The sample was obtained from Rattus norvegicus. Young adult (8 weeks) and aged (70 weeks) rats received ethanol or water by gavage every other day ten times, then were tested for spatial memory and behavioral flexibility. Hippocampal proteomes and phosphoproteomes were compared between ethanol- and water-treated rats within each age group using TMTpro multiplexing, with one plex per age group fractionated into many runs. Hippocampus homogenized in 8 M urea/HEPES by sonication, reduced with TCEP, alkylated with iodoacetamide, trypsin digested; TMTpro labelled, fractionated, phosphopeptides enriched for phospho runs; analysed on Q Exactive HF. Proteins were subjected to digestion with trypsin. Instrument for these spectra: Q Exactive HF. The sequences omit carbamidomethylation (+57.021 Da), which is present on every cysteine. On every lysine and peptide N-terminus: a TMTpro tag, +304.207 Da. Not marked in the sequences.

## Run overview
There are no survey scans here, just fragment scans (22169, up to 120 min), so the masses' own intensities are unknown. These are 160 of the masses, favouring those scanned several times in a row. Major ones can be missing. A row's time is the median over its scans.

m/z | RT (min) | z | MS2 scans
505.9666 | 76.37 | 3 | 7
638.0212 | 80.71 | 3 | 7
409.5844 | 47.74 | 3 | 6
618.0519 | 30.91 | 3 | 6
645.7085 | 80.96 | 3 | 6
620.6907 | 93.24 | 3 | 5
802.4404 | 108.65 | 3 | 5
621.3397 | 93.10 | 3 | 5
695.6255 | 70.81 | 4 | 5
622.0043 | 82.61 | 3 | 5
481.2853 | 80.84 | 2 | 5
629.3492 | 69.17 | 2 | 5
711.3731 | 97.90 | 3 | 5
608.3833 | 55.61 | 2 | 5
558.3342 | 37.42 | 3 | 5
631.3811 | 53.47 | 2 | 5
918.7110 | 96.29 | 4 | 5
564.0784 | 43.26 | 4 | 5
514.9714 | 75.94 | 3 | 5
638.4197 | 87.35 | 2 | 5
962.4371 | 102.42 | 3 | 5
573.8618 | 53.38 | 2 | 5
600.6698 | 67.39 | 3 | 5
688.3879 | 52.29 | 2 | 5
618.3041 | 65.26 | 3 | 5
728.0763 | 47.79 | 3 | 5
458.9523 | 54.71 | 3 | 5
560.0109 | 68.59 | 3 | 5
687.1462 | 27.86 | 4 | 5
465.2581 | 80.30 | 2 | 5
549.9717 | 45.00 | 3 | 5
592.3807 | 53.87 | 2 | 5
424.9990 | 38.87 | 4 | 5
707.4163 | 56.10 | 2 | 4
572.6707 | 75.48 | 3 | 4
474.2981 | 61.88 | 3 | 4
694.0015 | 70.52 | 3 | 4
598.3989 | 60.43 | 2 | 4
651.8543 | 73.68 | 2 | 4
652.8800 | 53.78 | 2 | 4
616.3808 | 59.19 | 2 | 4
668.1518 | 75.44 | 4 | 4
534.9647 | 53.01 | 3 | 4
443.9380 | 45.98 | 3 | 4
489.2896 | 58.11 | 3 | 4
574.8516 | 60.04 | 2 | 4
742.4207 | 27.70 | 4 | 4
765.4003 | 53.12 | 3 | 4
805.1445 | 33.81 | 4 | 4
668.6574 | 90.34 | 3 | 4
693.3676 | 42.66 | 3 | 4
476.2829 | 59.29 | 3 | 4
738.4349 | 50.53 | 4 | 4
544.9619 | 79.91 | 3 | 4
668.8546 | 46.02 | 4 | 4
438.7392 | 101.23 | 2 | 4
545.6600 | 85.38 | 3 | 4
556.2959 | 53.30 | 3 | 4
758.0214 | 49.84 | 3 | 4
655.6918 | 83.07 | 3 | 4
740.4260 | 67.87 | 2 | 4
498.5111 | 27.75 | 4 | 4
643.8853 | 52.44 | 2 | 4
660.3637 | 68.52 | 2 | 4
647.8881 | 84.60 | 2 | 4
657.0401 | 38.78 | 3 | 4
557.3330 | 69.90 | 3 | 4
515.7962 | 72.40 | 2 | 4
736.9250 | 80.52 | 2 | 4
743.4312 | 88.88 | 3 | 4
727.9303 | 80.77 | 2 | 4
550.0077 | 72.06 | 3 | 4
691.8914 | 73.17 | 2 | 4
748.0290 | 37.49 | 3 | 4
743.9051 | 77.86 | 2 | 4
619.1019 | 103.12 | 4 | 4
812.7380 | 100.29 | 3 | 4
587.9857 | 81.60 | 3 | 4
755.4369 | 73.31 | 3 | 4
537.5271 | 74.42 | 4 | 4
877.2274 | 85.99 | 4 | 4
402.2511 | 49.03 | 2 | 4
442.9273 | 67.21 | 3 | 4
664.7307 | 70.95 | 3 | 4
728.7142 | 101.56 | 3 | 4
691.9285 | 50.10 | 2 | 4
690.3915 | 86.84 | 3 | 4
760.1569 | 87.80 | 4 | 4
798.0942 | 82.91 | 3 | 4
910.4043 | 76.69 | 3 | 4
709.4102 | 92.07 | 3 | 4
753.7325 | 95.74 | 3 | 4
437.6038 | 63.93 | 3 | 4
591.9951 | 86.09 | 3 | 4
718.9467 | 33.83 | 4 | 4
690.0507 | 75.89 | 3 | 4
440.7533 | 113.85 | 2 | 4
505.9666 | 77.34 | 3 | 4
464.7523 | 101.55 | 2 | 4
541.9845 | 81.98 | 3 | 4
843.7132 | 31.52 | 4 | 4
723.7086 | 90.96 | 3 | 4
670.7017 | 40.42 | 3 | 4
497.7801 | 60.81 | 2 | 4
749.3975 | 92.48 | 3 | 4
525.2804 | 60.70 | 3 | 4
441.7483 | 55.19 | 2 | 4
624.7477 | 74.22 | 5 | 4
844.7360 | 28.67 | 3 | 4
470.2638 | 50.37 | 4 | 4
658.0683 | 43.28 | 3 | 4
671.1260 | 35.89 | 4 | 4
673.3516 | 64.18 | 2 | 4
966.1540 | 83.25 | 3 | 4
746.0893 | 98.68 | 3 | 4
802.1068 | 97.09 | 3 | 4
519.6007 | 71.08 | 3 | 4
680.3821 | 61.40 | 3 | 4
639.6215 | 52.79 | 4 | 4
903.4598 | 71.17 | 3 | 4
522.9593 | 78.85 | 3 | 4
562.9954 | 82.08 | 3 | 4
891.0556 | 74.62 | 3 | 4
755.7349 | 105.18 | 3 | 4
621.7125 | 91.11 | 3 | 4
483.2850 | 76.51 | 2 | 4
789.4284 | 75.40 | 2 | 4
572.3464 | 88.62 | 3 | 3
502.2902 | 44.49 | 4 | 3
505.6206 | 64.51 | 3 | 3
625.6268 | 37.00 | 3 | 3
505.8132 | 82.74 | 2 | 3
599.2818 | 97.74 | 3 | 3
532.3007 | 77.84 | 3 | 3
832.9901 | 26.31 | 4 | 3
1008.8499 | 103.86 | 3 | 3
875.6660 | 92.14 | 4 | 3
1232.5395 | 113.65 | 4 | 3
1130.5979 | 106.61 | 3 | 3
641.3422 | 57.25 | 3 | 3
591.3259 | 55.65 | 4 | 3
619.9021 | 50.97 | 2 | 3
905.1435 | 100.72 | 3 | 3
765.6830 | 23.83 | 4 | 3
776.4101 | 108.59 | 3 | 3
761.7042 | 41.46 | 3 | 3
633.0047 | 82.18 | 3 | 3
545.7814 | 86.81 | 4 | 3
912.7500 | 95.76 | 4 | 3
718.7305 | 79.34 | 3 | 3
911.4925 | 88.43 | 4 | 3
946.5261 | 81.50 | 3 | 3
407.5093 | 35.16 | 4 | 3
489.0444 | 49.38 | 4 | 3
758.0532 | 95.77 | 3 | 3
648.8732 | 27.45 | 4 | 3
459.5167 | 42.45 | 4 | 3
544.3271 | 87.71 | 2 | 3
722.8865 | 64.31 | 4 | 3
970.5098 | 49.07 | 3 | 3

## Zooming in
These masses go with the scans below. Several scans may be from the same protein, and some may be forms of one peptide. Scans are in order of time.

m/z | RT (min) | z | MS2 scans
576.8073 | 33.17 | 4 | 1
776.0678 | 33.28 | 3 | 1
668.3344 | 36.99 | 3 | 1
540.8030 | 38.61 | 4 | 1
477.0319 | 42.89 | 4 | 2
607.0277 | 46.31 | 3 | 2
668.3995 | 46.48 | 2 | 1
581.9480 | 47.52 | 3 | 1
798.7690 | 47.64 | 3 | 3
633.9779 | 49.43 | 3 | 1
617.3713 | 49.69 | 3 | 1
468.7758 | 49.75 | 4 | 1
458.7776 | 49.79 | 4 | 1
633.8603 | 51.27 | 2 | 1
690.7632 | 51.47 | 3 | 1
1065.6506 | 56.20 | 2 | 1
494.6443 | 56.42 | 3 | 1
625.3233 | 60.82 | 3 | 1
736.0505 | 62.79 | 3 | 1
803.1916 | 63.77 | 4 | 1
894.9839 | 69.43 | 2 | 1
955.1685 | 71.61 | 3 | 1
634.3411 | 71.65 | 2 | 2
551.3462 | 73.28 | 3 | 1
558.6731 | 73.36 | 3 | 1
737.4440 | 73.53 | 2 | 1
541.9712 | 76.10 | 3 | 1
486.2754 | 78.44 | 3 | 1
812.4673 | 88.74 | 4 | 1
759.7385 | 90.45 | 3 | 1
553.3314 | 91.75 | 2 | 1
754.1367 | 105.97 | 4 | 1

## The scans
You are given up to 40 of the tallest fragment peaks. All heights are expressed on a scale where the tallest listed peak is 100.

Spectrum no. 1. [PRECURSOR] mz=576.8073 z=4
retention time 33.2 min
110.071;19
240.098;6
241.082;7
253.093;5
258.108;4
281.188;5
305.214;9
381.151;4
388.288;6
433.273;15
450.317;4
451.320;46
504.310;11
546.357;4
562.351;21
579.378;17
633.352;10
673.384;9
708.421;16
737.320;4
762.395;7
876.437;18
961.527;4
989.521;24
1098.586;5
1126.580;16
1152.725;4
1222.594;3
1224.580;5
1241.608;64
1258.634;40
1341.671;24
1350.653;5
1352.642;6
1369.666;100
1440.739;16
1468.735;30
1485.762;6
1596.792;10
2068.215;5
Proposed sequence: QAEENLHDQVQEQK [99%]
Protein: Early endosome antigen 1 (Eea1, A0A8I6AIN6)
Assigned peaks:
- immonium H, 110.071
- int QE-H2O, 240.098
- int HD, 253.093
- int QE, 258.108
- intact tag, 305.214
- int HDQ, 381.151
- b1, 433.273
- y1, 451.320
- b2, 504.310
- y2-NH3, 562.351
- y2, 579.378
- b3, 633.352
- y3, 708.421
- b4, 762.395
- b5, 876.437
- a6, 961.527
- b6, 989.521
- a7, 1098.586
- b7, 1126.580
- b8-NH3, 1224.580
- b8, 1241.608
- a9, 1341.671
- b9-NH3, 1352.642
- b9, 1369.666
- a10, 1440.739
- b10, 1468.735
- b11, 1596.792

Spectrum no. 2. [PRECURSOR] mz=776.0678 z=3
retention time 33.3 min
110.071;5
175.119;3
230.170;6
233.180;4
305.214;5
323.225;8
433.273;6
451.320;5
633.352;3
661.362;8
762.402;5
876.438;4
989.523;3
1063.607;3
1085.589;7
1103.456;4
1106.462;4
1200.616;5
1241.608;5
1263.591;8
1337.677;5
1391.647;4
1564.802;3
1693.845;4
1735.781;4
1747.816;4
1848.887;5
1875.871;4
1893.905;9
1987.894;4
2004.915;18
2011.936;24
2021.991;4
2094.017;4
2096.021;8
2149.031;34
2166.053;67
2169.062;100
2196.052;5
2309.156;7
Against scan 1, this peptide measures about 21.98 Da heavier. Recurring here: that scan's b1, b3, b4, b5, b6 and y1. Shifted by that mass: scan 1's b8 to 1263.591, b9 to 1391.647.
Proposed sequence: QAEENLHDQVQEQK with a sodium ion in place of a proton (+21.982 Da); the site is not settled [90%]
Protein: Early endosome antigen 1 (Eea1, A0A8I6AIN6)
Assigned peaks:
- immonium H, 110.071
- intact tag, 305.214
- b1, 433.273
- y1, 451.320
- b3, 633.352
- b4, 762.402
- b5, 876.438
- b6, 989.523
- y6, 1063.607
- y7, 1200.616
- b8, 1263.591
- y8, 1337.677
- b9, 1391.647
- y10, 1564.802
- y11, 1693.845
- b12, 1747.816
- b13, 1875.871

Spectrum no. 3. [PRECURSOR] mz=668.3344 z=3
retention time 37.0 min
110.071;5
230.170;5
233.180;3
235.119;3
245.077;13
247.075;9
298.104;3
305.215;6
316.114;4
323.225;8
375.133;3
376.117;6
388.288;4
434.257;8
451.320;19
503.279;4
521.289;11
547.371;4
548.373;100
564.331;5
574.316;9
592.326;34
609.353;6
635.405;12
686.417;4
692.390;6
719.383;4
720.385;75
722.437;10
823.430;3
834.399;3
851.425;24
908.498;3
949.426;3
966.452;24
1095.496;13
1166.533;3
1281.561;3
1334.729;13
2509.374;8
Proposed sequence: ESAQMDEADSSPK [99%]
Protein: Zinc phosphodiesterase ELAC protein 1 (Elac1, D3ZB91)
Assigned peaks:
- int DE, 245.077
- int MD, 247.075
- int DEA-H2O, 298.104
- intact tag, 305.215
- int DEA, 316.114
- int QMD, 375.133
- int MDE, 376.117
- b1, 434.257
- y1, 451.320
- b2-H2O, 503.279
- b2, 521.289
- y2, 548.373
- a3, 564.331
- b3-H2O, 574.316
- b3, 592.326
- y3, 635.405
- a4, 692.390
- b4, 720.385
- y4, 722.437
- a5, 823.430
- b5-NH3, 834.399
- b5, 851.425
- y6, 908.498
- b6-NH3, 949.426
- b6, 966.452
- b7, 1095.496
- b8, 1166.533
- b9, 1281.561

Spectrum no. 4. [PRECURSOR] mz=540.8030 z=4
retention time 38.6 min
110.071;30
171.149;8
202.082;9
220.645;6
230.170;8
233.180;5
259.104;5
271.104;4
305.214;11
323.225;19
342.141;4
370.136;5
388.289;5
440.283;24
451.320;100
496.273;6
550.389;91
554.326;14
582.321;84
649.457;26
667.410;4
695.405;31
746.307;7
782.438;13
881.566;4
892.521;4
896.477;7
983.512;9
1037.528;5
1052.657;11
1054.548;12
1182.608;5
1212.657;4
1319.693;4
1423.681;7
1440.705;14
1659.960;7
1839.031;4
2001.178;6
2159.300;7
Proposed sequence: NYISNSAQSNGAVVK [99%]
Protein: Neurexin-1 (Nrxn1, Q63372) (or a close relative)
Assigned peaks:
- int SN, 202.082
- int SNG, 259.104
- intact tag, 305.214
- y1, 451.320
- y2, 550.389
- a2, 554.326
- b2, 582.321
- y3, 649.457
- a3, 667.410
- b3, 695.405
- b4, 782.438
- b5, 896.477
- b6, 983.512
- b7-NH3, 1037.528
- b7, 1054.548
- b8, 1182.608
- b11-NH3, 1423.681
- b11, 1440.705

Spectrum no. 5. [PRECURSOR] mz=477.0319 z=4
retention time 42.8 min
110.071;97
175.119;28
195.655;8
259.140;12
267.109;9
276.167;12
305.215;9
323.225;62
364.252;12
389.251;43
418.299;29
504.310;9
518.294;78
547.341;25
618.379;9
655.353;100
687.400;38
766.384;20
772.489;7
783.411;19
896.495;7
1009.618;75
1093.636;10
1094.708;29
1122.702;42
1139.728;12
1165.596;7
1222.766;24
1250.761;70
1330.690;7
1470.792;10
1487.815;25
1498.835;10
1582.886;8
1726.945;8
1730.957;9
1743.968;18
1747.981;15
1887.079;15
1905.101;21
Proposed sequence: unknown

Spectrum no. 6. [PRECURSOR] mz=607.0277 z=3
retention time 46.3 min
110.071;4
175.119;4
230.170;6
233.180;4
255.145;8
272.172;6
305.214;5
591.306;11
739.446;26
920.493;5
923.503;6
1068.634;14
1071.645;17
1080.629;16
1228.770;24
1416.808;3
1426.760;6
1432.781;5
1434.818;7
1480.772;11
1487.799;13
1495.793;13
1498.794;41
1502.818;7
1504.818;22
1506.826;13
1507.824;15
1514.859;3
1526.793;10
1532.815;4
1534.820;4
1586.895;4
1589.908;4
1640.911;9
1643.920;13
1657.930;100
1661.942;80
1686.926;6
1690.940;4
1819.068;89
Proposed sequence: GNDGKPGLSLPR [90%]
Protein: Cortactin-binding protein 2 (Cttnbp2, Q2IBD4)
Assigned peaks:
- y1, 175.119
- y2-NH3, 255.145
- y2, 272.172
- intact tag, 305.214
- b3, 591.306
- y7, 739.446
- b5, 1080.629
- y9, 1228.770
- b9-H2O, 1416.808
- b9, 1434.818
- prec, 1819.068

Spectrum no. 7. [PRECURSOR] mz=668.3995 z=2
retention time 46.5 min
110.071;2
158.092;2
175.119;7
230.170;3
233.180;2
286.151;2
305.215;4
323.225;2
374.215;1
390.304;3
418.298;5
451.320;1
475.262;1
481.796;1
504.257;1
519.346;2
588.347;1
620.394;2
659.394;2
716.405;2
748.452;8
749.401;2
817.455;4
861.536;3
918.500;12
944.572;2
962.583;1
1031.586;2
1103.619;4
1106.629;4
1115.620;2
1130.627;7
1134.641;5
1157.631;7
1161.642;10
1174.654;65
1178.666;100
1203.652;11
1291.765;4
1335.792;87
Proposed sequence: ITTQITAGAR [99%]
Protein: Neurexin-1 (Nrxn1, Q63372)
Assigned peaks:
- y1-NH3, 158.092
- y1, 175.119
- y3-NH3, 286.151
- intact tag, 305.215
- y4, 374.215
- a1, 390.304
- b1, 418.298
- y5, 475.262
- b2, 519.346
- y6, 588.347
- b3, 620.394
- prec-H2O^2, 659.394
- y7, 716.405
- b4, 748.452
- y8, 817.455
- b5, 861.536
- y9, 918.500
- b6-H2O, 944.572
- b6, 962.583
- prec, 1335.792

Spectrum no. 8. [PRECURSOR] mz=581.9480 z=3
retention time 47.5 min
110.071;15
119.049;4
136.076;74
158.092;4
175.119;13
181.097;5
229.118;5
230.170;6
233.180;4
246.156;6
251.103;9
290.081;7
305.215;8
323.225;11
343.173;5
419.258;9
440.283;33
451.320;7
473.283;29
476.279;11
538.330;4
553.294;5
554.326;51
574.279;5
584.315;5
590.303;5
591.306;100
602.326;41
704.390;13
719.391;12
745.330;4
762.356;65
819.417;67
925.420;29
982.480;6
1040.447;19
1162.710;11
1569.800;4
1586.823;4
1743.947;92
Proposed sequence: NGDIDYCELNAR [99%]
Protein: Neurexin-1 (Nrxn1, Q63372)
Assigned peaks:
- immonium Y, 136.076
- y1-NH3, 158.092
- y1, 175.119
- int DI, 229.118
- y2, 246.156
- int CE, 290.081
- intact tag, 305.215
- y3-NH3, 343.173
- b1, 419.258
- y4, 473.283
- b2, 476.279
- b3-NH3, 574.279
- y5-H2O, 584.315
- b3, 591.306
- y5, 602.326
- b4, 704.390
- y6-NH3, 745.330
- y6, 762.356
- b5, 819.417
- y7, 925.420
- b6, 982.480
- y8, 1040.447

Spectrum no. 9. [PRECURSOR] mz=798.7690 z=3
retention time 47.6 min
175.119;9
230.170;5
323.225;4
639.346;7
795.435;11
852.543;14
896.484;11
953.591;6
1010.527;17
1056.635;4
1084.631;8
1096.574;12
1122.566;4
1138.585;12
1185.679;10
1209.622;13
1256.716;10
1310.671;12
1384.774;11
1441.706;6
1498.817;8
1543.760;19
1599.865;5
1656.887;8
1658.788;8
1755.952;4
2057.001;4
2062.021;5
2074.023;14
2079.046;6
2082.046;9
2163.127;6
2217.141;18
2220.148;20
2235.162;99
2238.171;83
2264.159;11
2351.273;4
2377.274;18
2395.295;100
Proposed sequence: KDTMTAQNTGVSTLYR [99%]
Protein: Catenin delta 2 (Ctnnd2, F1M787)
Assigned peaks:
- y1, 175.119
- y5, 639.346
- y7, 795.435
- b2, 852.543
- y8, 896.484
- b3, 953.591
- y9, 1010.527
- a4, 1056.635
- b4, 1084.631
- y10, 1138.585
- b5, 1185.679
- y11, 1209.622
- b6, 1256.716
- y12, 1310.671
- b7, 1384.774
- y13, 1441.706
- b8, 1498.817
- b9, 1599.865
- b10, 1656.887
- b11, 1755.952

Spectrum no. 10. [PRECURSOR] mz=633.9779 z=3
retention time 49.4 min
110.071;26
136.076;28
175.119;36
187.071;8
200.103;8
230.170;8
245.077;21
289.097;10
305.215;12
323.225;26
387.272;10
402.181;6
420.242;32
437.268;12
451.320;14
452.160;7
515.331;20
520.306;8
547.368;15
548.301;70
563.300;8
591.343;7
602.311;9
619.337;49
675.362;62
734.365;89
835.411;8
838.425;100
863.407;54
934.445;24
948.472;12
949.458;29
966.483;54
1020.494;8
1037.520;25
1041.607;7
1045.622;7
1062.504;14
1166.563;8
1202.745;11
Proposed sequence: DQADEAQYCQLVR [99%]
Protein: Branched-chain alpha-ketoacid dehydrogenase kinase (Bckdk, Q00972)
Assigned peaks:
- immonium Y, 136.076
- y1, 175.119
- int AD, 187.071
- int QA, 200.103
- int DE, 245.077
- int CQ, 289.097
- intact tag, 305.215
- y3, 387.272
- int CQL, 402.181
- b1, 420.242
- int QYC, 452.160
- y4, 515.331
- a2, 520.306
- b2, 548.301
- a3, 591.343
- b3-NH3, 602.311
- b3, 619.337
- y5, 675.362
- b4, 734.365
- a5, 835.411
- y6, 838.425
- b5, 863.407
- b6, 934.445
- y7-NH3, 949.458
- y7, 966.483
- y8-NH3, 1020.494
- y8, 1037.520
- b7, 1062.504
- y9, 1166.563

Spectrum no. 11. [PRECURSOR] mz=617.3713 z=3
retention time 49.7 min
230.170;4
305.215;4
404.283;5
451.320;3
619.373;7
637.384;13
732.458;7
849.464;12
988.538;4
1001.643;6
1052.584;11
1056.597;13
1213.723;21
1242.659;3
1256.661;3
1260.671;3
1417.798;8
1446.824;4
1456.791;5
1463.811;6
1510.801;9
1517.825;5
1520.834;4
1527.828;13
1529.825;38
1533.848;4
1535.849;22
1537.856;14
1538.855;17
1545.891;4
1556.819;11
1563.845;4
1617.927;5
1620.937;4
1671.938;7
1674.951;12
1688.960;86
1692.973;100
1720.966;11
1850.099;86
Proposed sequence: VNTLIRPDGEK [90%]
Protein: Large ribosomal subunit protein uL23 (Rpl23a, P62752)
Assigned peaks:
- intact tag, 305.215
- b1, 404.283
- y1, 451.320
- b3, 619.373
- y3, 637.384
- b4, 732.458
- y5, 849.464
- y6-NH3, 988.538
- b6, 1001.643
- b8, 1213.723
- y10, 1446.824
- prec, 1850.099

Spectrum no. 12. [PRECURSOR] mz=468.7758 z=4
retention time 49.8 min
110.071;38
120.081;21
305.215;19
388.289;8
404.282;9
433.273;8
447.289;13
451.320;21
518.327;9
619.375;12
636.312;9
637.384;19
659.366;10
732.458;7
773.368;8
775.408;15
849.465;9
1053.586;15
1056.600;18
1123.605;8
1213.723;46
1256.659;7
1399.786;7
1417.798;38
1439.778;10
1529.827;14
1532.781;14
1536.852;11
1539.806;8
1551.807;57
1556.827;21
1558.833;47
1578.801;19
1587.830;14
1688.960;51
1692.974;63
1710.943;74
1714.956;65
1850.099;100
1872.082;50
Proposed sequence: VNTLIRPDGEK with a sodium ion in place of a proton (+21.982 Da); the site is not settled [40%]
Protein: Large ribosomal subunit protein uL23 (Rpl23a, P62752), if the peptide is right
Assigned peaks:
- intact tag, 305.215
- b1, 404.282
- y1, 451.320
- b2, 518.327
- b3, 619.375
- y3, 659.366
- b4, 732.458
- y7-NH3, 1123.605
- b8, 1213.723
- prec, 1872.082

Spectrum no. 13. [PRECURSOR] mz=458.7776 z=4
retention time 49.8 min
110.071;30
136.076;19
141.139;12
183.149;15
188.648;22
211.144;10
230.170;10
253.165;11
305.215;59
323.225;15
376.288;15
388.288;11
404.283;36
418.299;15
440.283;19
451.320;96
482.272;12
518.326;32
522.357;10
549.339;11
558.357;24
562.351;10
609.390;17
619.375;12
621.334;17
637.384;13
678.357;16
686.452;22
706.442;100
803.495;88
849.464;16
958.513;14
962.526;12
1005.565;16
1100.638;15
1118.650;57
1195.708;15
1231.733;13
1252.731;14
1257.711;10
Proposed sequence: VNTLIRPD[Dehydrated]GEK [30%] / VNT[Dehydrated]LIRPDGEK [25%]
These differ only in where the modification sits.
Protein: Large ribosomal subunit protein uL23 (Rpl23a, P62752), if the peptide is right
Assigned peaks, assuming the first:
- intact tag, 305.215
- a1, 376.288
- b1, 404.283
- y1, 451.320
- b2, 518.326
- y2-H2O, 562.351
- b3, 619.375
- y3, 637.384
- y7, 1100.638
- b8, 1195.708
- b9, 1252.731

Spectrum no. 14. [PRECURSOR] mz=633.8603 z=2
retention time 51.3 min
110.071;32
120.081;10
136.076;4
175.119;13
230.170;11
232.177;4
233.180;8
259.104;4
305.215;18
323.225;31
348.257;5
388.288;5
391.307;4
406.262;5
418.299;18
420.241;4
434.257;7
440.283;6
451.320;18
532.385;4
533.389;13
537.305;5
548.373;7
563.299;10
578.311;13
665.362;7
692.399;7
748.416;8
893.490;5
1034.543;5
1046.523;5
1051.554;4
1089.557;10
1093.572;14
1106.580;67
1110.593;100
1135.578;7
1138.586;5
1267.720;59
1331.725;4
Proposed sequence: TMQLNLSR [55%]
Protein: E3 ubiquitin-protein ligase UBR4 (Ubr4, Q2TL32), if the peptide is right
Assigned peaks:
- y1, 175.119
- intact tag, 305.215
- b1, 406.262
- b2, 537.305
- b3, 665.362

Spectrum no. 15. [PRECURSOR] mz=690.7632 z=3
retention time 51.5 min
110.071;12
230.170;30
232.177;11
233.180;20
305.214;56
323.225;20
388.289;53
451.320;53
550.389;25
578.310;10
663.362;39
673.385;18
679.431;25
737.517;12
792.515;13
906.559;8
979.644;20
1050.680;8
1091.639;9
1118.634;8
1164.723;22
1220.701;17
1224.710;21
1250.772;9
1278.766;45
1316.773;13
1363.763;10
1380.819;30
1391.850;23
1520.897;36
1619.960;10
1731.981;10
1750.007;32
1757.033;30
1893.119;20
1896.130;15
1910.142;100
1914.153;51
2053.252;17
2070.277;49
Proposed sequence: KLEANNLEVK [99%]
Protein: Early endosome antigen 1 (Eea1, A0A8I6AIN6)
Assigned peaks:
- intact tag, 305.214
- y1, 451.320
- y2, 550.389
- y3, 679.431
- b1, 737.517
- y4, 792.515
- y5, 906.559
- b3, 979.644
- b4, 1050.680
- y7, 1091.639
- b5, 1164.723
- a6, 1250.772
- b6, 1278.766
- b7, 1391.850
- b8, 1520.897
- b9, 1619.960
- prec, 2070.277

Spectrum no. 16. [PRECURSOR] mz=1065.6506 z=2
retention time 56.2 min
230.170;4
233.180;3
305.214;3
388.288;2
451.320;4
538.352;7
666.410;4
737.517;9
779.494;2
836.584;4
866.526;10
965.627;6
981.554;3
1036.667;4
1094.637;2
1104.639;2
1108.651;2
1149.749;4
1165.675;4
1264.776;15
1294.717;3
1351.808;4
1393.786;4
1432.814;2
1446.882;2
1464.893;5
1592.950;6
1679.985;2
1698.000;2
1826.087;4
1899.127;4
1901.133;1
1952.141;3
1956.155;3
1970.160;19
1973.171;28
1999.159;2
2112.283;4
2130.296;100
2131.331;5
Proposed sequence: KVEALDSLQSK [99%]
Protein: Mitofusin-2 (Mfn2, Q8R500)
Assigned peaks:
- intact tag, 305.214
- y1, 451.320
- y2, 538.352
- y3, 666.410
- b1, 737.517
- y4, 779.494
- b2, 836.584
- y5, 866.526
- b3, 965.627
- y6, 981.554
- b4, 1036.667
- y7, 1094.637
- b5, 1149.749
- y8, 1165.675
- b6, 1264.776
- y9, 1294.717
- b7, 1351.808
- y10, 1393.786
- b8-H2O, 1446.882
- b8, 1464.893
- b9, 1592.950
- b10, 1679.985
- prec, 2130.296

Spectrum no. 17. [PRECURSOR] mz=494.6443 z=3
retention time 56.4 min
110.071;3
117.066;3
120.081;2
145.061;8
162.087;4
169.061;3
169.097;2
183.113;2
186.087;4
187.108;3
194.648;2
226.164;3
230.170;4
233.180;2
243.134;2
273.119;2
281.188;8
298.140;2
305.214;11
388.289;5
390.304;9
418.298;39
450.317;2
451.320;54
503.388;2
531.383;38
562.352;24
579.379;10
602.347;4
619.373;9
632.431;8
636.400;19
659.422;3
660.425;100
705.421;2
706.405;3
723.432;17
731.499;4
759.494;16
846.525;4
Proposed sequence: IIEVSGQK [99%]
Protein: Ras-related protein Rab-14 (Rab14, P61107)
Assigned peaks:
- int SG-CO, 117.066
- int SG, 145.061
- int VS-H2O, 169.097
- int GQ, 186.087
- int VS, 187.108
- y1^2, 226.164
- int IE, 243.134
- int SGQ, 273.119
- intact tag, 305.214
- a1, 390.304
- b1, 418.298
- y1, 451.320
- a2, 503.388
- b2, 531.383
- y2-NH3, 562.352
- y2, 579.379
- y3-NH3, 619.373
- a3, 632.431
- y3, 636.400
- b3, 660.425
- y4-H2O, 705.421
- y4-NH3, 706.405
- y4, 723.432
- a4, 731.499
- b4, 759.494
- b5, 846.525

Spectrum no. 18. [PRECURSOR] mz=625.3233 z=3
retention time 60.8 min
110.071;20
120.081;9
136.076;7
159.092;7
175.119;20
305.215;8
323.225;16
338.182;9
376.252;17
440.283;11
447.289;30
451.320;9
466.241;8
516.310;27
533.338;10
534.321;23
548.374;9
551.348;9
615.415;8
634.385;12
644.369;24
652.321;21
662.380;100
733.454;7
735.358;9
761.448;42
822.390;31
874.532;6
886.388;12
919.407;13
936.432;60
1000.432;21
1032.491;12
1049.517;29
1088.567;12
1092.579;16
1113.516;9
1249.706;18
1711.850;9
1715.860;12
Proposed sequence: AASQVLNSM[Oxidation]WQYR [99%]
Protein: Catenin delta 2 (Ctnnd2, F1M787)
Assigned peaks:
- immonium Y, 136.076
- immonium W, 159.092
- y1, 175.119
- intact tag, 305.215
- y2, 338.182
- b1, 376.252
- b2, 447.289
- y3, 466.241
- b3-H2O, 516.310
- b3, 534.321
- a4, 634.385
- b4-H2O, 644.369
- y4, 652.321
- b4, 662.380
- a5, 733.454
- y5-CH4SO, 735.358
- b5, 761.448
- y6-CH4SO, 822.390
- b6, 874.532
- y6, 886.388
- y7-CH4SO, 936.432
- y7, 1000.432
- y8-CH4SO, 1049.517
- y8, 1113.516

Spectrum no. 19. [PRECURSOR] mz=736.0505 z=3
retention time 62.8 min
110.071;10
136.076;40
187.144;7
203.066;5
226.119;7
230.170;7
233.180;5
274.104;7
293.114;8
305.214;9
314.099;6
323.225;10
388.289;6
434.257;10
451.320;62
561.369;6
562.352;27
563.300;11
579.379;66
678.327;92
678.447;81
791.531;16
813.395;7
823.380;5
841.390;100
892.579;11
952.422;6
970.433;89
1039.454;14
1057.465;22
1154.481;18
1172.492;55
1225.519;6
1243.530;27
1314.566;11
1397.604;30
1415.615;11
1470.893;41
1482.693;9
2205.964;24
Proposed sequence: EEDYESDAATIVQK [99%]
Protein: E3 ubiquitin-protein ligase UBR4 (Ubr4, Q2TL32)
Assigned peaks:
- immonium Y, 136.076
- int SD, 203.066
- int SDA, 274.104
- int YE, 293.114
- intact tag, 305.214
- b1, 434.257
- y1, 451.320
- y2-H2O, 561.369
- y2-NH3, 562.352
- b2, 563.300
- y2, 579.379
- b3, 678.327
- y3, 678.447
- y4, 791.531
- a4, 813.395
- b4-H2O, 823.380
- b4, 841.390
- y5, 892.579
- b5-H2O, 952.422
- b5, 970.433
- b6-H2O, 1039.454
- b6, 1057.465
- b7-H2O, 1154.481
- b7, 1172.492
- b8-H2O, 1225.519
- b8, 1243.530
- b9, 1314.566
- b10-H2O, 1397.604
- b10, 1415.615

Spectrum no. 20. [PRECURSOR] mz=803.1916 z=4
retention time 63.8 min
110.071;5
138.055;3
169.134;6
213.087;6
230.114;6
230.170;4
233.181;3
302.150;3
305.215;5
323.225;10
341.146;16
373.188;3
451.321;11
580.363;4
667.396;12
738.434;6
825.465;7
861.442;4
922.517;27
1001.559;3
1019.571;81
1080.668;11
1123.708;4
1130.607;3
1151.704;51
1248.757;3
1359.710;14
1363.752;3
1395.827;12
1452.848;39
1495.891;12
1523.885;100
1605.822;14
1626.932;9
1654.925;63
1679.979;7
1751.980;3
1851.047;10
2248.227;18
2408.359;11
Proposed sequence: KQSGAAPFGAMPVPDQPPSASEK [99%]
Protein: Catenin delta 2 (Ctnnd2, F1M787)
Assigned peaks:
- int PD, 213.087
- int PFG, 302.150
- intact tag, 305.215
- int PDQ, 341.146
- int APFG, 373.188
- y1, 451.321
- y2, 580.363
- y3, 667.396
- y4, 738.434
- y5, 825.465
- y6, 922.517
- y7-H2O, 1001.559
- y7, 1019.571
- b5, 1080.668
- a6, 1123.708
- y8-NH3, 1130.607
- b6, 1151.704
- b7, 1248.757
- y10, 1359.710
- b8, 1395.827
- b9, 1452.848
- a10, 1495.891
- b10, 1523.885
- a11, 1626.932
- b11, 1654.925
- b12, 1751.980
- b13, 1851.047

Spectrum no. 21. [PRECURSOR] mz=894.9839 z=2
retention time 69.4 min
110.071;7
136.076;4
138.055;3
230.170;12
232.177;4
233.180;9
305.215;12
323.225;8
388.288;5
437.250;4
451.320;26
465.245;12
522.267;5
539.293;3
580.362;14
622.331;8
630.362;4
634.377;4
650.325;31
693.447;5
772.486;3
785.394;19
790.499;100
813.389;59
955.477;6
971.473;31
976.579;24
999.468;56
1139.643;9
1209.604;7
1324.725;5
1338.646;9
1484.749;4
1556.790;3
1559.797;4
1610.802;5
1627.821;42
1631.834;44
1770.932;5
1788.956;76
Proposed sequence: CGQYWPLEK [99%]
Protein: Tyrosine-protein phosphatase non-receptor type 9 (Ptpn9, Q641Z2)
Assigned peaks:
- immonium Y, 136.076
- intact tag, 305.215
- a1, 437.250
- y1, 451.320
- b1, 465.245
- b2, 522.267
- y2, 580.362
- a3, 622.331
- b3, 650.325
- y3, 693.447
- y4-H2O, 772.486
- a4, 785.394
- y4, 790.499
- b4, 813.389
- a5, 971.473
- y5, 976.579
- b5, 999.468
- y6, 1139.643
- b7, 1209.604
- y8, 1324.725
- b8, 1338.646
- prec, 1788.956

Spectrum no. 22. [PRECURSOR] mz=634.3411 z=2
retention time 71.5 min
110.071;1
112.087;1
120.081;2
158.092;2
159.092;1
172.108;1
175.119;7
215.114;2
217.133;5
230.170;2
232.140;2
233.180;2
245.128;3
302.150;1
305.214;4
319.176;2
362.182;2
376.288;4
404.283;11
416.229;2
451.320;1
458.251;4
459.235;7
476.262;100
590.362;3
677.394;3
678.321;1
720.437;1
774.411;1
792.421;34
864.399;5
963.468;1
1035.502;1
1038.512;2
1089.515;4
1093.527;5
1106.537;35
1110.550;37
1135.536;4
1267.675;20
Proposed sequence: VWSDPFGR [99%]
Protein: Small integral membrane protein 20 (Smim20, C0HLM6)
Assigned peaks:
- immonium R-NH3, 112.087
- immonium F, 120.081
- y1-NH3, 158.092
- immonium W, 159.092
- y1, 175.119
- y2-NH3, 215.114
- int PF-CO, 217.133
- y2, 232.140
- int PF, 245.128
- int PFG, 302.150
- intact tag, 305.214
- y3-NH3, 362.182
- a1, 376.288
- b1, 404.283
- y4-H2O, 458.251
- y4-NH3, 459.235
- y4, 476.262
- b2, 590.362
- b3, 677.394
- y6, 678.321
- b4-H2O, 774.411
- b4, 792.421
- y7, 864.399
- prec, 1267.675

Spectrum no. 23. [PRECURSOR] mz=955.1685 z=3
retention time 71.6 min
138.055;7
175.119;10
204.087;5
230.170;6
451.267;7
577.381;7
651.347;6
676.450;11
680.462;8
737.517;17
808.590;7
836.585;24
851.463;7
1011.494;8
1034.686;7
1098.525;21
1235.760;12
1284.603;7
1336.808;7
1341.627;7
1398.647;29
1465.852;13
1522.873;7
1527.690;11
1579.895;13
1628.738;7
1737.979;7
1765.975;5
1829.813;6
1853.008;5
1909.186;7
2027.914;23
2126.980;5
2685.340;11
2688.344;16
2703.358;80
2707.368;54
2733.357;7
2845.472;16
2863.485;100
Proposed sequence: KVPTSNTEGGWSCSLAEYIR [99%]
Protein: E3 ubiquitin-protein ligase UBR4 (Ubr4, Q2TL32)
Assigned peaks:
- y1, 175.119
- y3, 451.267
- y5, 651.347
- b1, 737.517
- a2, 808.590
- b2, 836.585
- y7, 851.463
- y8, 1011.494
- b4, 1034.686
- y9, 1098.525
- b6, 1235.760
- y10, 1284.603
- b7, 1336.808
- y11, 1341.627
- y12, 1398.647
- b8, 1465.852
- b9, 1522.873
- y13, 1527.690
- b10, 1579.895
- y14, 1628.738
- a11, 1737.979
- b11, 1765.975
- y16, 1829.813
- b12, 1853.008
- y18, 2027.914
- y19, 2126.980
- prec, 2863.485

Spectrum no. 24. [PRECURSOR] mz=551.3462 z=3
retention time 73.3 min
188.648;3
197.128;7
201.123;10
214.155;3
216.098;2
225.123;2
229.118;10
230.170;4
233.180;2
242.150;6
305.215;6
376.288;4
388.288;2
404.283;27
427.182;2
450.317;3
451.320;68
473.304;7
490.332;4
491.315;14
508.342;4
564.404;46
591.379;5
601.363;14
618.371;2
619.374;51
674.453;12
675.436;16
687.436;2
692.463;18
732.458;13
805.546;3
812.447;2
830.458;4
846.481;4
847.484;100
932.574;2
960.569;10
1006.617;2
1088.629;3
Proposed sequence: VSQLDIQIK [99%]
Protein: Early endosome antigen 1 (Eea1, A0A8I6AIN6)
Assigned peaks:
- int LD-CO, 201.123
- int QL-CO, 214.155
- int SQ, 216.098
- int LD, 229.118
- int QL, 242.150
- intact tag, 305.215
- a1, 376.288
- b1, 404.283
- y1, 451.320
- b2-H2O, 473.304
- b2, 491.315
- y2, 564.404
- a3, 591.379
- b3-H2O, 601.363
- b3, 619.374
- y3-H2O, 674.453
- y3-NH3, 675.436
- y3, 692.463
- b4, 732.458
- y4, 805.546
- b5-NH3, 830.458
- b5, 847.484
- a6, 932.574
- b6, 960.569
- b7, 1088.629

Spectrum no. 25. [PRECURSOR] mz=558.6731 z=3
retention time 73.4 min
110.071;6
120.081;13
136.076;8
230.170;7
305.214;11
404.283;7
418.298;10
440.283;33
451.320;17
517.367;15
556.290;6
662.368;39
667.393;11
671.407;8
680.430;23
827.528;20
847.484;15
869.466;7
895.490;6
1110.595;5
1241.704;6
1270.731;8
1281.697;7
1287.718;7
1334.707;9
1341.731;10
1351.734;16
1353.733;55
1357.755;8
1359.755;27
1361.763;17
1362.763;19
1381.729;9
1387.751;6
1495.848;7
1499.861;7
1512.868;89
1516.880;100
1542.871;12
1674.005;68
Proposed sequence: VSQLDIQIK with a sodium ion in place of a proton (+21.982 Da); the site is not settled [40%]
Protein: Early endosome antigen 1 (Eea1, A0A8I6AIN6), if the peptide is right
Assigned peaks:
- intact tag, 305.214
- b1, 404.283
- y1, 451.320
- b5, 869.466
- y8, 1270.731
- prec, 1674.005

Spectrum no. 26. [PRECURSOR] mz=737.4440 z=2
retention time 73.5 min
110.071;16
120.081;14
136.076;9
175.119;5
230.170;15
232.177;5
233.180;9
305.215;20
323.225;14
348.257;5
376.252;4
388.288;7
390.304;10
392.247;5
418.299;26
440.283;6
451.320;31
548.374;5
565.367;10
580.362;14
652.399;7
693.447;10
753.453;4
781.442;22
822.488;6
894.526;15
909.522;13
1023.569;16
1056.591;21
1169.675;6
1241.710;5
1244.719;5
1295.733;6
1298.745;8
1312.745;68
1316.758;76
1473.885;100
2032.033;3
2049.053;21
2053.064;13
Proposed sequence: LFSEIEK [99%]
Protein: SET binding factor 2 (Sbf2, A0A8I6A009)
Assigned peaks:
- immonium F, 120.081
- intact tag, 305.215
- a1, 390.304
- b1, 418.299
- y1, 451.320
- b2, 565.367
- y2, 580.362
- b3, 652.399
- y3, 693.447
- b4, 781.442
- y4, 822.488
- b5, 894.526
- y5, 909.522
- b6, 1023.569
- y6, 1056.591
- prec, 1473.885

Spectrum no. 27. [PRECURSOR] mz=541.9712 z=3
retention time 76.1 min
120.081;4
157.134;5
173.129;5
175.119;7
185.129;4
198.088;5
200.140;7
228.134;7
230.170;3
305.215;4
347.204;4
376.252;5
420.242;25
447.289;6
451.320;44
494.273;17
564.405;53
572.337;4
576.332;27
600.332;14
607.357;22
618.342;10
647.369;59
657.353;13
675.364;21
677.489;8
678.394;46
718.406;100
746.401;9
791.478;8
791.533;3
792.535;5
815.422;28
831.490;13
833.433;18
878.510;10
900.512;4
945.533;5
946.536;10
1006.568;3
Proposed sequence: DPTGASIALFTAR [99%]
Protein: Tyrosine-protein phosphatase non-receptor type 9 (Ptpn9, Q641Z2)
Assigned peaks:
- immonium F, 120.081
- int IA-CO, 157.134
- y1, 175.119
- int IA, 185.129
- intact tag, 305.215
- y3, 347.204
- b1, 420.242
- y4, 494.273
- b3-H2O, 600.332
- y5, 607.357
- b3, 618.342
- a4, 647.369
- b4-H2O, 657.353
- b4, 675.364
- y6, 678.394
- a5, 718.406
- b5, 746.401
- y7, 791.478
- b6-H2O, 815.422
- b6, 833.433
- y8, 878.510
- y10, 1006.568

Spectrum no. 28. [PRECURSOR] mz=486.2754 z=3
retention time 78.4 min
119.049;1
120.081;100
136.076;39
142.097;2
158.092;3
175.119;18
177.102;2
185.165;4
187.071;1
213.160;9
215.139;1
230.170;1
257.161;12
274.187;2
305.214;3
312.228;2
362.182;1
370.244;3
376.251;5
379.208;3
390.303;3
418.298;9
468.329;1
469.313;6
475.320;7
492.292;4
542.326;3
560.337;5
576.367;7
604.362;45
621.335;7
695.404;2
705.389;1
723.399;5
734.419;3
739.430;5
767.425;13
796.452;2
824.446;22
Proposed sequence: APSYIEIFGR [99%]
Protein: E3 ubiquitin-protein ligase UBR4 (Ubr4, Q2TL32)
Assigned peaks:
- immonium F, 120.081
- immonium Y, 136.076
- y1-NH3, 158.092
- y1, 175.119
- intact tag, 305.214
- y3-NH3, 362.182
- b1, 376.251
- y3, 379.208
- y4, 492.292
- b3-H2O, 542.326
- b3, 560.337
- y5, 621.335
- a4, 695.404
- b4-H2O, 705.389
- b4, 723.399
- y6, 734.419

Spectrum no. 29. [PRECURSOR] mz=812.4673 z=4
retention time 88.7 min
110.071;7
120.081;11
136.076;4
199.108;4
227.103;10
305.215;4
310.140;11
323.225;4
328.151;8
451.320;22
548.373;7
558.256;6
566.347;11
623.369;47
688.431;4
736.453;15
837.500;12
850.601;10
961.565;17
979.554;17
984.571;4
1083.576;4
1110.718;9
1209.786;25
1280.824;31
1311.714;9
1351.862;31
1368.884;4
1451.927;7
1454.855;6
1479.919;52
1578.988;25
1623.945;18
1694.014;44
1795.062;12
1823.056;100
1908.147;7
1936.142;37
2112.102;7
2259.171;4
Proposed sequence: LKPYVAAQVDELPETFTLGDK [99%]
Protein: Receptor-type tyrosine-protein phosphatase F (Ptprf, Q64604)
Assigned peaks:
- immonium F, 120.081
- immonium Y, 136.076
- int PE-CO, 199.108
- int PE, 227.103
- intact tag, 305.215
- int PET-H2O, 310.140
- int PET, 328.151
- y1, 451.320
- y2, 566.347
- y3, 623.369
- y4, 736.453
- y5, 837.500
- b2, 850.601
- y6, 984.571
- b4, 1110.718
- b5, 1209.786
- b6, 1280.824
- y9, 1311.714
- b7, 1351.862
- a8, 1451.927
- b8, 1479.919
- b9, 1578.988
- b10, 1694.014
- a11, 1795.062
- b11, 1823.056
- a12, 1908.147
- b12, 1936.142

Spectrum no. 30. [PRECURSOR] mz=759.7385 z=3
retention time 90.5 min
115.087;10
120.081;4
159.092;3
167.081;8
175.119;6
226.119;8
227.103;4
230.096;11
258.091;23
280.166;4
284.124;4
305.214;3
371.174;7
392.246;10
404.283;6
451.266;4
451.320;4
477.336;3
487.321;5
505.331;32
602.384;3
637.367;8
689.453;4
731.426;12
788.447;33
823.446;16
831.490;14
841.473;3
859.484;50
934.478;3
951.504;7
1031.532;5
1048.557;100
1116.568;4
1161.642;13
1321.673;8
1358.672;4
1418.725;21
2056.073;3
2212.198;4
Proposed sequence: SLPEGAPCLPQWSVYIR [99%]
Protein: Catenin delta 2 (Ctnnd2, F1M787)
Assigned peaks:
- immonium W, 159.092
- y1, 175.119
- int PQ, 226.119
- int PE, 227.103
- int PC-CO, 230.096
- int PC, 258.091
- int PEG, 284.124
- intact tag, 305.214
- int PCL, 371.174
- b1, 392.246
- y3, 451.266
- a2, 477.336
- b2-H2O, 487.321
- b2, 505.331
- b3, 602.384
- y5, 637.367
- b4, 731.426
- b5, 788.447
- y6, 823.446
- a6, 831.490
- b6-H2O, 841.473
- b6, 859.484
- y7-NH3, 934.478
- y7, 951.504
- y8-NH3, 1031.532
- y8, 1048.557
- b8, 1116.568
- y9, 1161.642
- y10, 1321.673
- y11, 1418.725

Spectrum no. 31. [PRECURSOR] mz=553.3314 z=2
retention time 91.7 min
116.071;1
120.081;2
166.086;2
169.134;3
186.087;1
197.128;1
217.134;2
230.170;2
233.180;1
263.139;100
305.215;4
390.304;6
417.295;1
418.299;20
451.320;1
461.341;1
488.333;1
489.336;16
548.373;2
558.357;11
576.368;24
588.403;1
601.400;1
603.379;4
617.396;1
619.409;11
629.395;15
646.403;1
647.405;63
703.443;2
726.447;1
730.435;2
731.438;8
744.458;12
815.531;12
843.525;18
Proposed sequence: LASAPVPF [99%]
Protein: E3 ubiquitin-protein ligase UBR4 (Ubr4, Q2TL32)
Assigned peaks:
- immonium F, 120.081
- y1, 166.086
- int PV-CO, 169.134
- int PV, 197.128
- y2, 263.139
- intact tag, 305.215
- a1, 390.304
- b1, 418.299
- a2, 461.341
- b2, 489.336
- a3, 548.373
- b3-H2O, 558.357
- b3, 576.368
- a4, 619.409
- b4-H2O, 629.395
- b4, 647.405
- b5-H2O, 726.447
- b5, 744.458
- a6, 815.531
- b6, 843.525

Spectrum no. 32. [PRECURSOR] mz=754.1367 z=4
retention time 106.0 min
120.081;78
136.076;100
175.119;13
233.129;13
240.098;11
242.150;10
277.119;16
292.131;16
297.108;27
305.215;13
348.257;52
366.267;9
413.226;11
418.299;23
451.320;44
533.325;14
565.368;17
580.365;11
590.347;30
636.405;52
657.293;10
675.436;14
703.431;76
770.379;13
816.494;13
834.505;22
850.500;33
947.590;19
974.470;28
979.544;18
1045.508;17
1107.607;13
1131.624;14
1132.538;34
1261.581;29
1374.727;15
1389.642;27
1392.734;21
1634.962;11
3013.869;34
Proposed sequence: IN[Deamidated]GIFEQLGAYIQESAGFLEDTHR [99%]
Protein: Mitofusin-2 (Mfn2, Q8R500)
Assigned peaks:
- immonium F, 120.081
- immonium Y, 136.076
- y1, 175.119
- int QL, 242.150
- int FE, 277.119
- int GAY, 292.131
- intact tag, 305.215
- y3, 413.226
- b1, 418.299
- b2, 533.325
- b3, 590.347
- y5, 657.293
- a4, 675.436
- b4, 703.431
- y6, 770.379
- b5, 850.500
- y8, 974.470
- b6, 979.544
- y9, 1045.508
- b7, 1107.607
- y10, 1132.538
- y11, 1261.581
- y12, 1389.642

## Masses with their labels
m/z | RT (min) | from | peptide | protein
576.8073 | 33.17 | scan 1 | QAEENLHDQVQEQK | Eea1
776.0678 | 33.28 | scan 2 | QAEENLHDQVQEQK, carrying a sodium ion in place of a proton (+21.982 Da) at an undetermined site | Eea1
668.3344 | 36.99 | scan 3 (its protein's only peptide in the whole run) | ESAQMDEADSSPK | Elac1 (rests on one peptide)
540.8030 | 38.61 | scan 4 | NYISNSAQSNGAVVK | Nrxn1 (or a close relative)
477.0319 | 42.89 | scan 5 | unknown | -
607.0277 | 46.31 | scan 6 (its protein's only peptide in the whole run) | GNDGKPGLSLPR | Cttnbp2 (rests on one peptide)
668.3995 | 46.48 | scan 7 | ITTQITAGAR | Nrxn1
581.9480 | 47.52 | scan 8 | NGDIDYCELNAR | Nrxn1
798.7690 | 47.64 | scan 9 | KDTMTAQNTGVSTLYR | Ctnnd2
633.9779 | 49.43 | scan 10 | DQADEAQYCQLVR | Bckdk
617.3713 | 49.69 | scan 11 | VNTLIRPDGEK | Rpl23a
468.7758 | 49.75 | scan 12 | VNTLIRPDGEK and a sodium ion in place of a proton (+21.982 Da), position not fixed by the fragments (only a guess) | Rpl23a, if the peptide is right
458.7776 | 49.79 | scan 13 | VNTLIRPD[Dehydrated]GEK (only a guess) | Rpl23a, if the peptide is right
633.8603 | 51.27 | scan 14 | TMQLNLSR (uncertain) | Ubr4, if the peptide is right
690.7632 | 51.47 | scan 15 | KLEANNLEVK | Eea1
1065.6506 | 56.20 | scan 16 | KVEALDSLQSK | Mfn2
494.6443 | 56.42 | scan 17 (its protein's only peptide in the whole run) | IIEVSGQK | Rab14 (rests on one peptide)
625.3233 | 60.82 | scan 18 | AASQVLNSM[Oxidation]WQYR | Ctnnd2
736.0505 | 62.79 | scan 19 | EEDYESDAATIVQK | Ubr4
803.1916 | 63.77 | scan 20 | KQSGAAPFGAMPVPDQPPSASEK | Ctnnd2
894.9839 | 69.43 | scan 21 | CGQYWPLEK | Ptpn9
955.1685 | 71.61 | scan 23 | KVPTSNTEGGWSCSLAEYIR | Ubr4
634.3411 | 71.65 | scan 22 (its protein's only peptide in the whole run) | VWSDPFGR | Smim20 (rests on one peptide)
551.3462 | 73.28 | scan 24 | VSQLDIQIK | Eea1
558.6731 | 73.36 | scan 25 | VSQLDIQIK with a sodium ion in place of a proton (+21.982 Da); the site is not settled (only a guess) | Eea1, if the peptide is right
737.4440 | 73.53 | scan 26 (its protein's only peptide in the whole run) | LFSEIEK | Sbf2 (rests on one peptide)
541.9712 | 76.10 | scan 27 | DPTGASIALFTAR | Ptpn9
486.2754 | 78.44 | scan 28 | APSYIEIFGR | Ubr4
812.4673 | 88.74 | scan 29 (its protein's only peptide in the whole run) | LKPYVAAQVDELPETFTLGDK | Ptprf (rests on one peptide)
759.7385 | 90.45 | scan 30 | SLPEGAPCLPQWSVYIR | Ctnnd2
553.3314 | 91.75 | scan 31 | LASAPVPF | Ubr4
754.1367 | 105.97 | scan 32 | IN[Deamidated]GIFEQLGAYIQESAGFLEDTHR | Mfn2

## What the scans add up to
- Scans 1, 2, 15 and 24: 3 peptides of Early endosome antigen 1 (Eea1, A0A8I6AIN6). These scans cover residues 740-753, 784-792 and 881-890 of its 1558 residues. Scan 25 may belong here too.
- Scans 4, 7 and 8: 3 peptides of Neurexin-1 (Nrxn1, Q63372). These scans cover residues 908-919, 1032-1041 and 1493-1507 of its 1530 residues. 1 of the peptides could also come from a close relative.
- Scans 9, 18, 20 and 30: 4 peptides of Catenin delta 2 (Ctnnd2, F1M787). These scans cover residues 5-27, 891-907, 1030-1042 and 1132-1147 of its 1247 residues.
- Scans 16 and 32: 2 peptides of Mitofusin-2 (Mfn2, Q8R500). These scans cover residues 39-62 and 720-730 of its 757 residues.
- Scans 19, 23, 28 and 31: 4 peptides of E3 ubiquitin-protein ligase UBR4 (Ubr4, Q2TL32). These scans cover residues 367-380, 1945-1952, 2364-2373 and 5120-5139 of its 5194 residues. Scan 14 may belong here too.
- Scans 21 and 27: 2 peptides of Tyrosine-protein phosphatase non-receptor type 9 (Ptpn9, Q641Z2). These scans cover residues 103-115 and 412-420 of its 593 residues.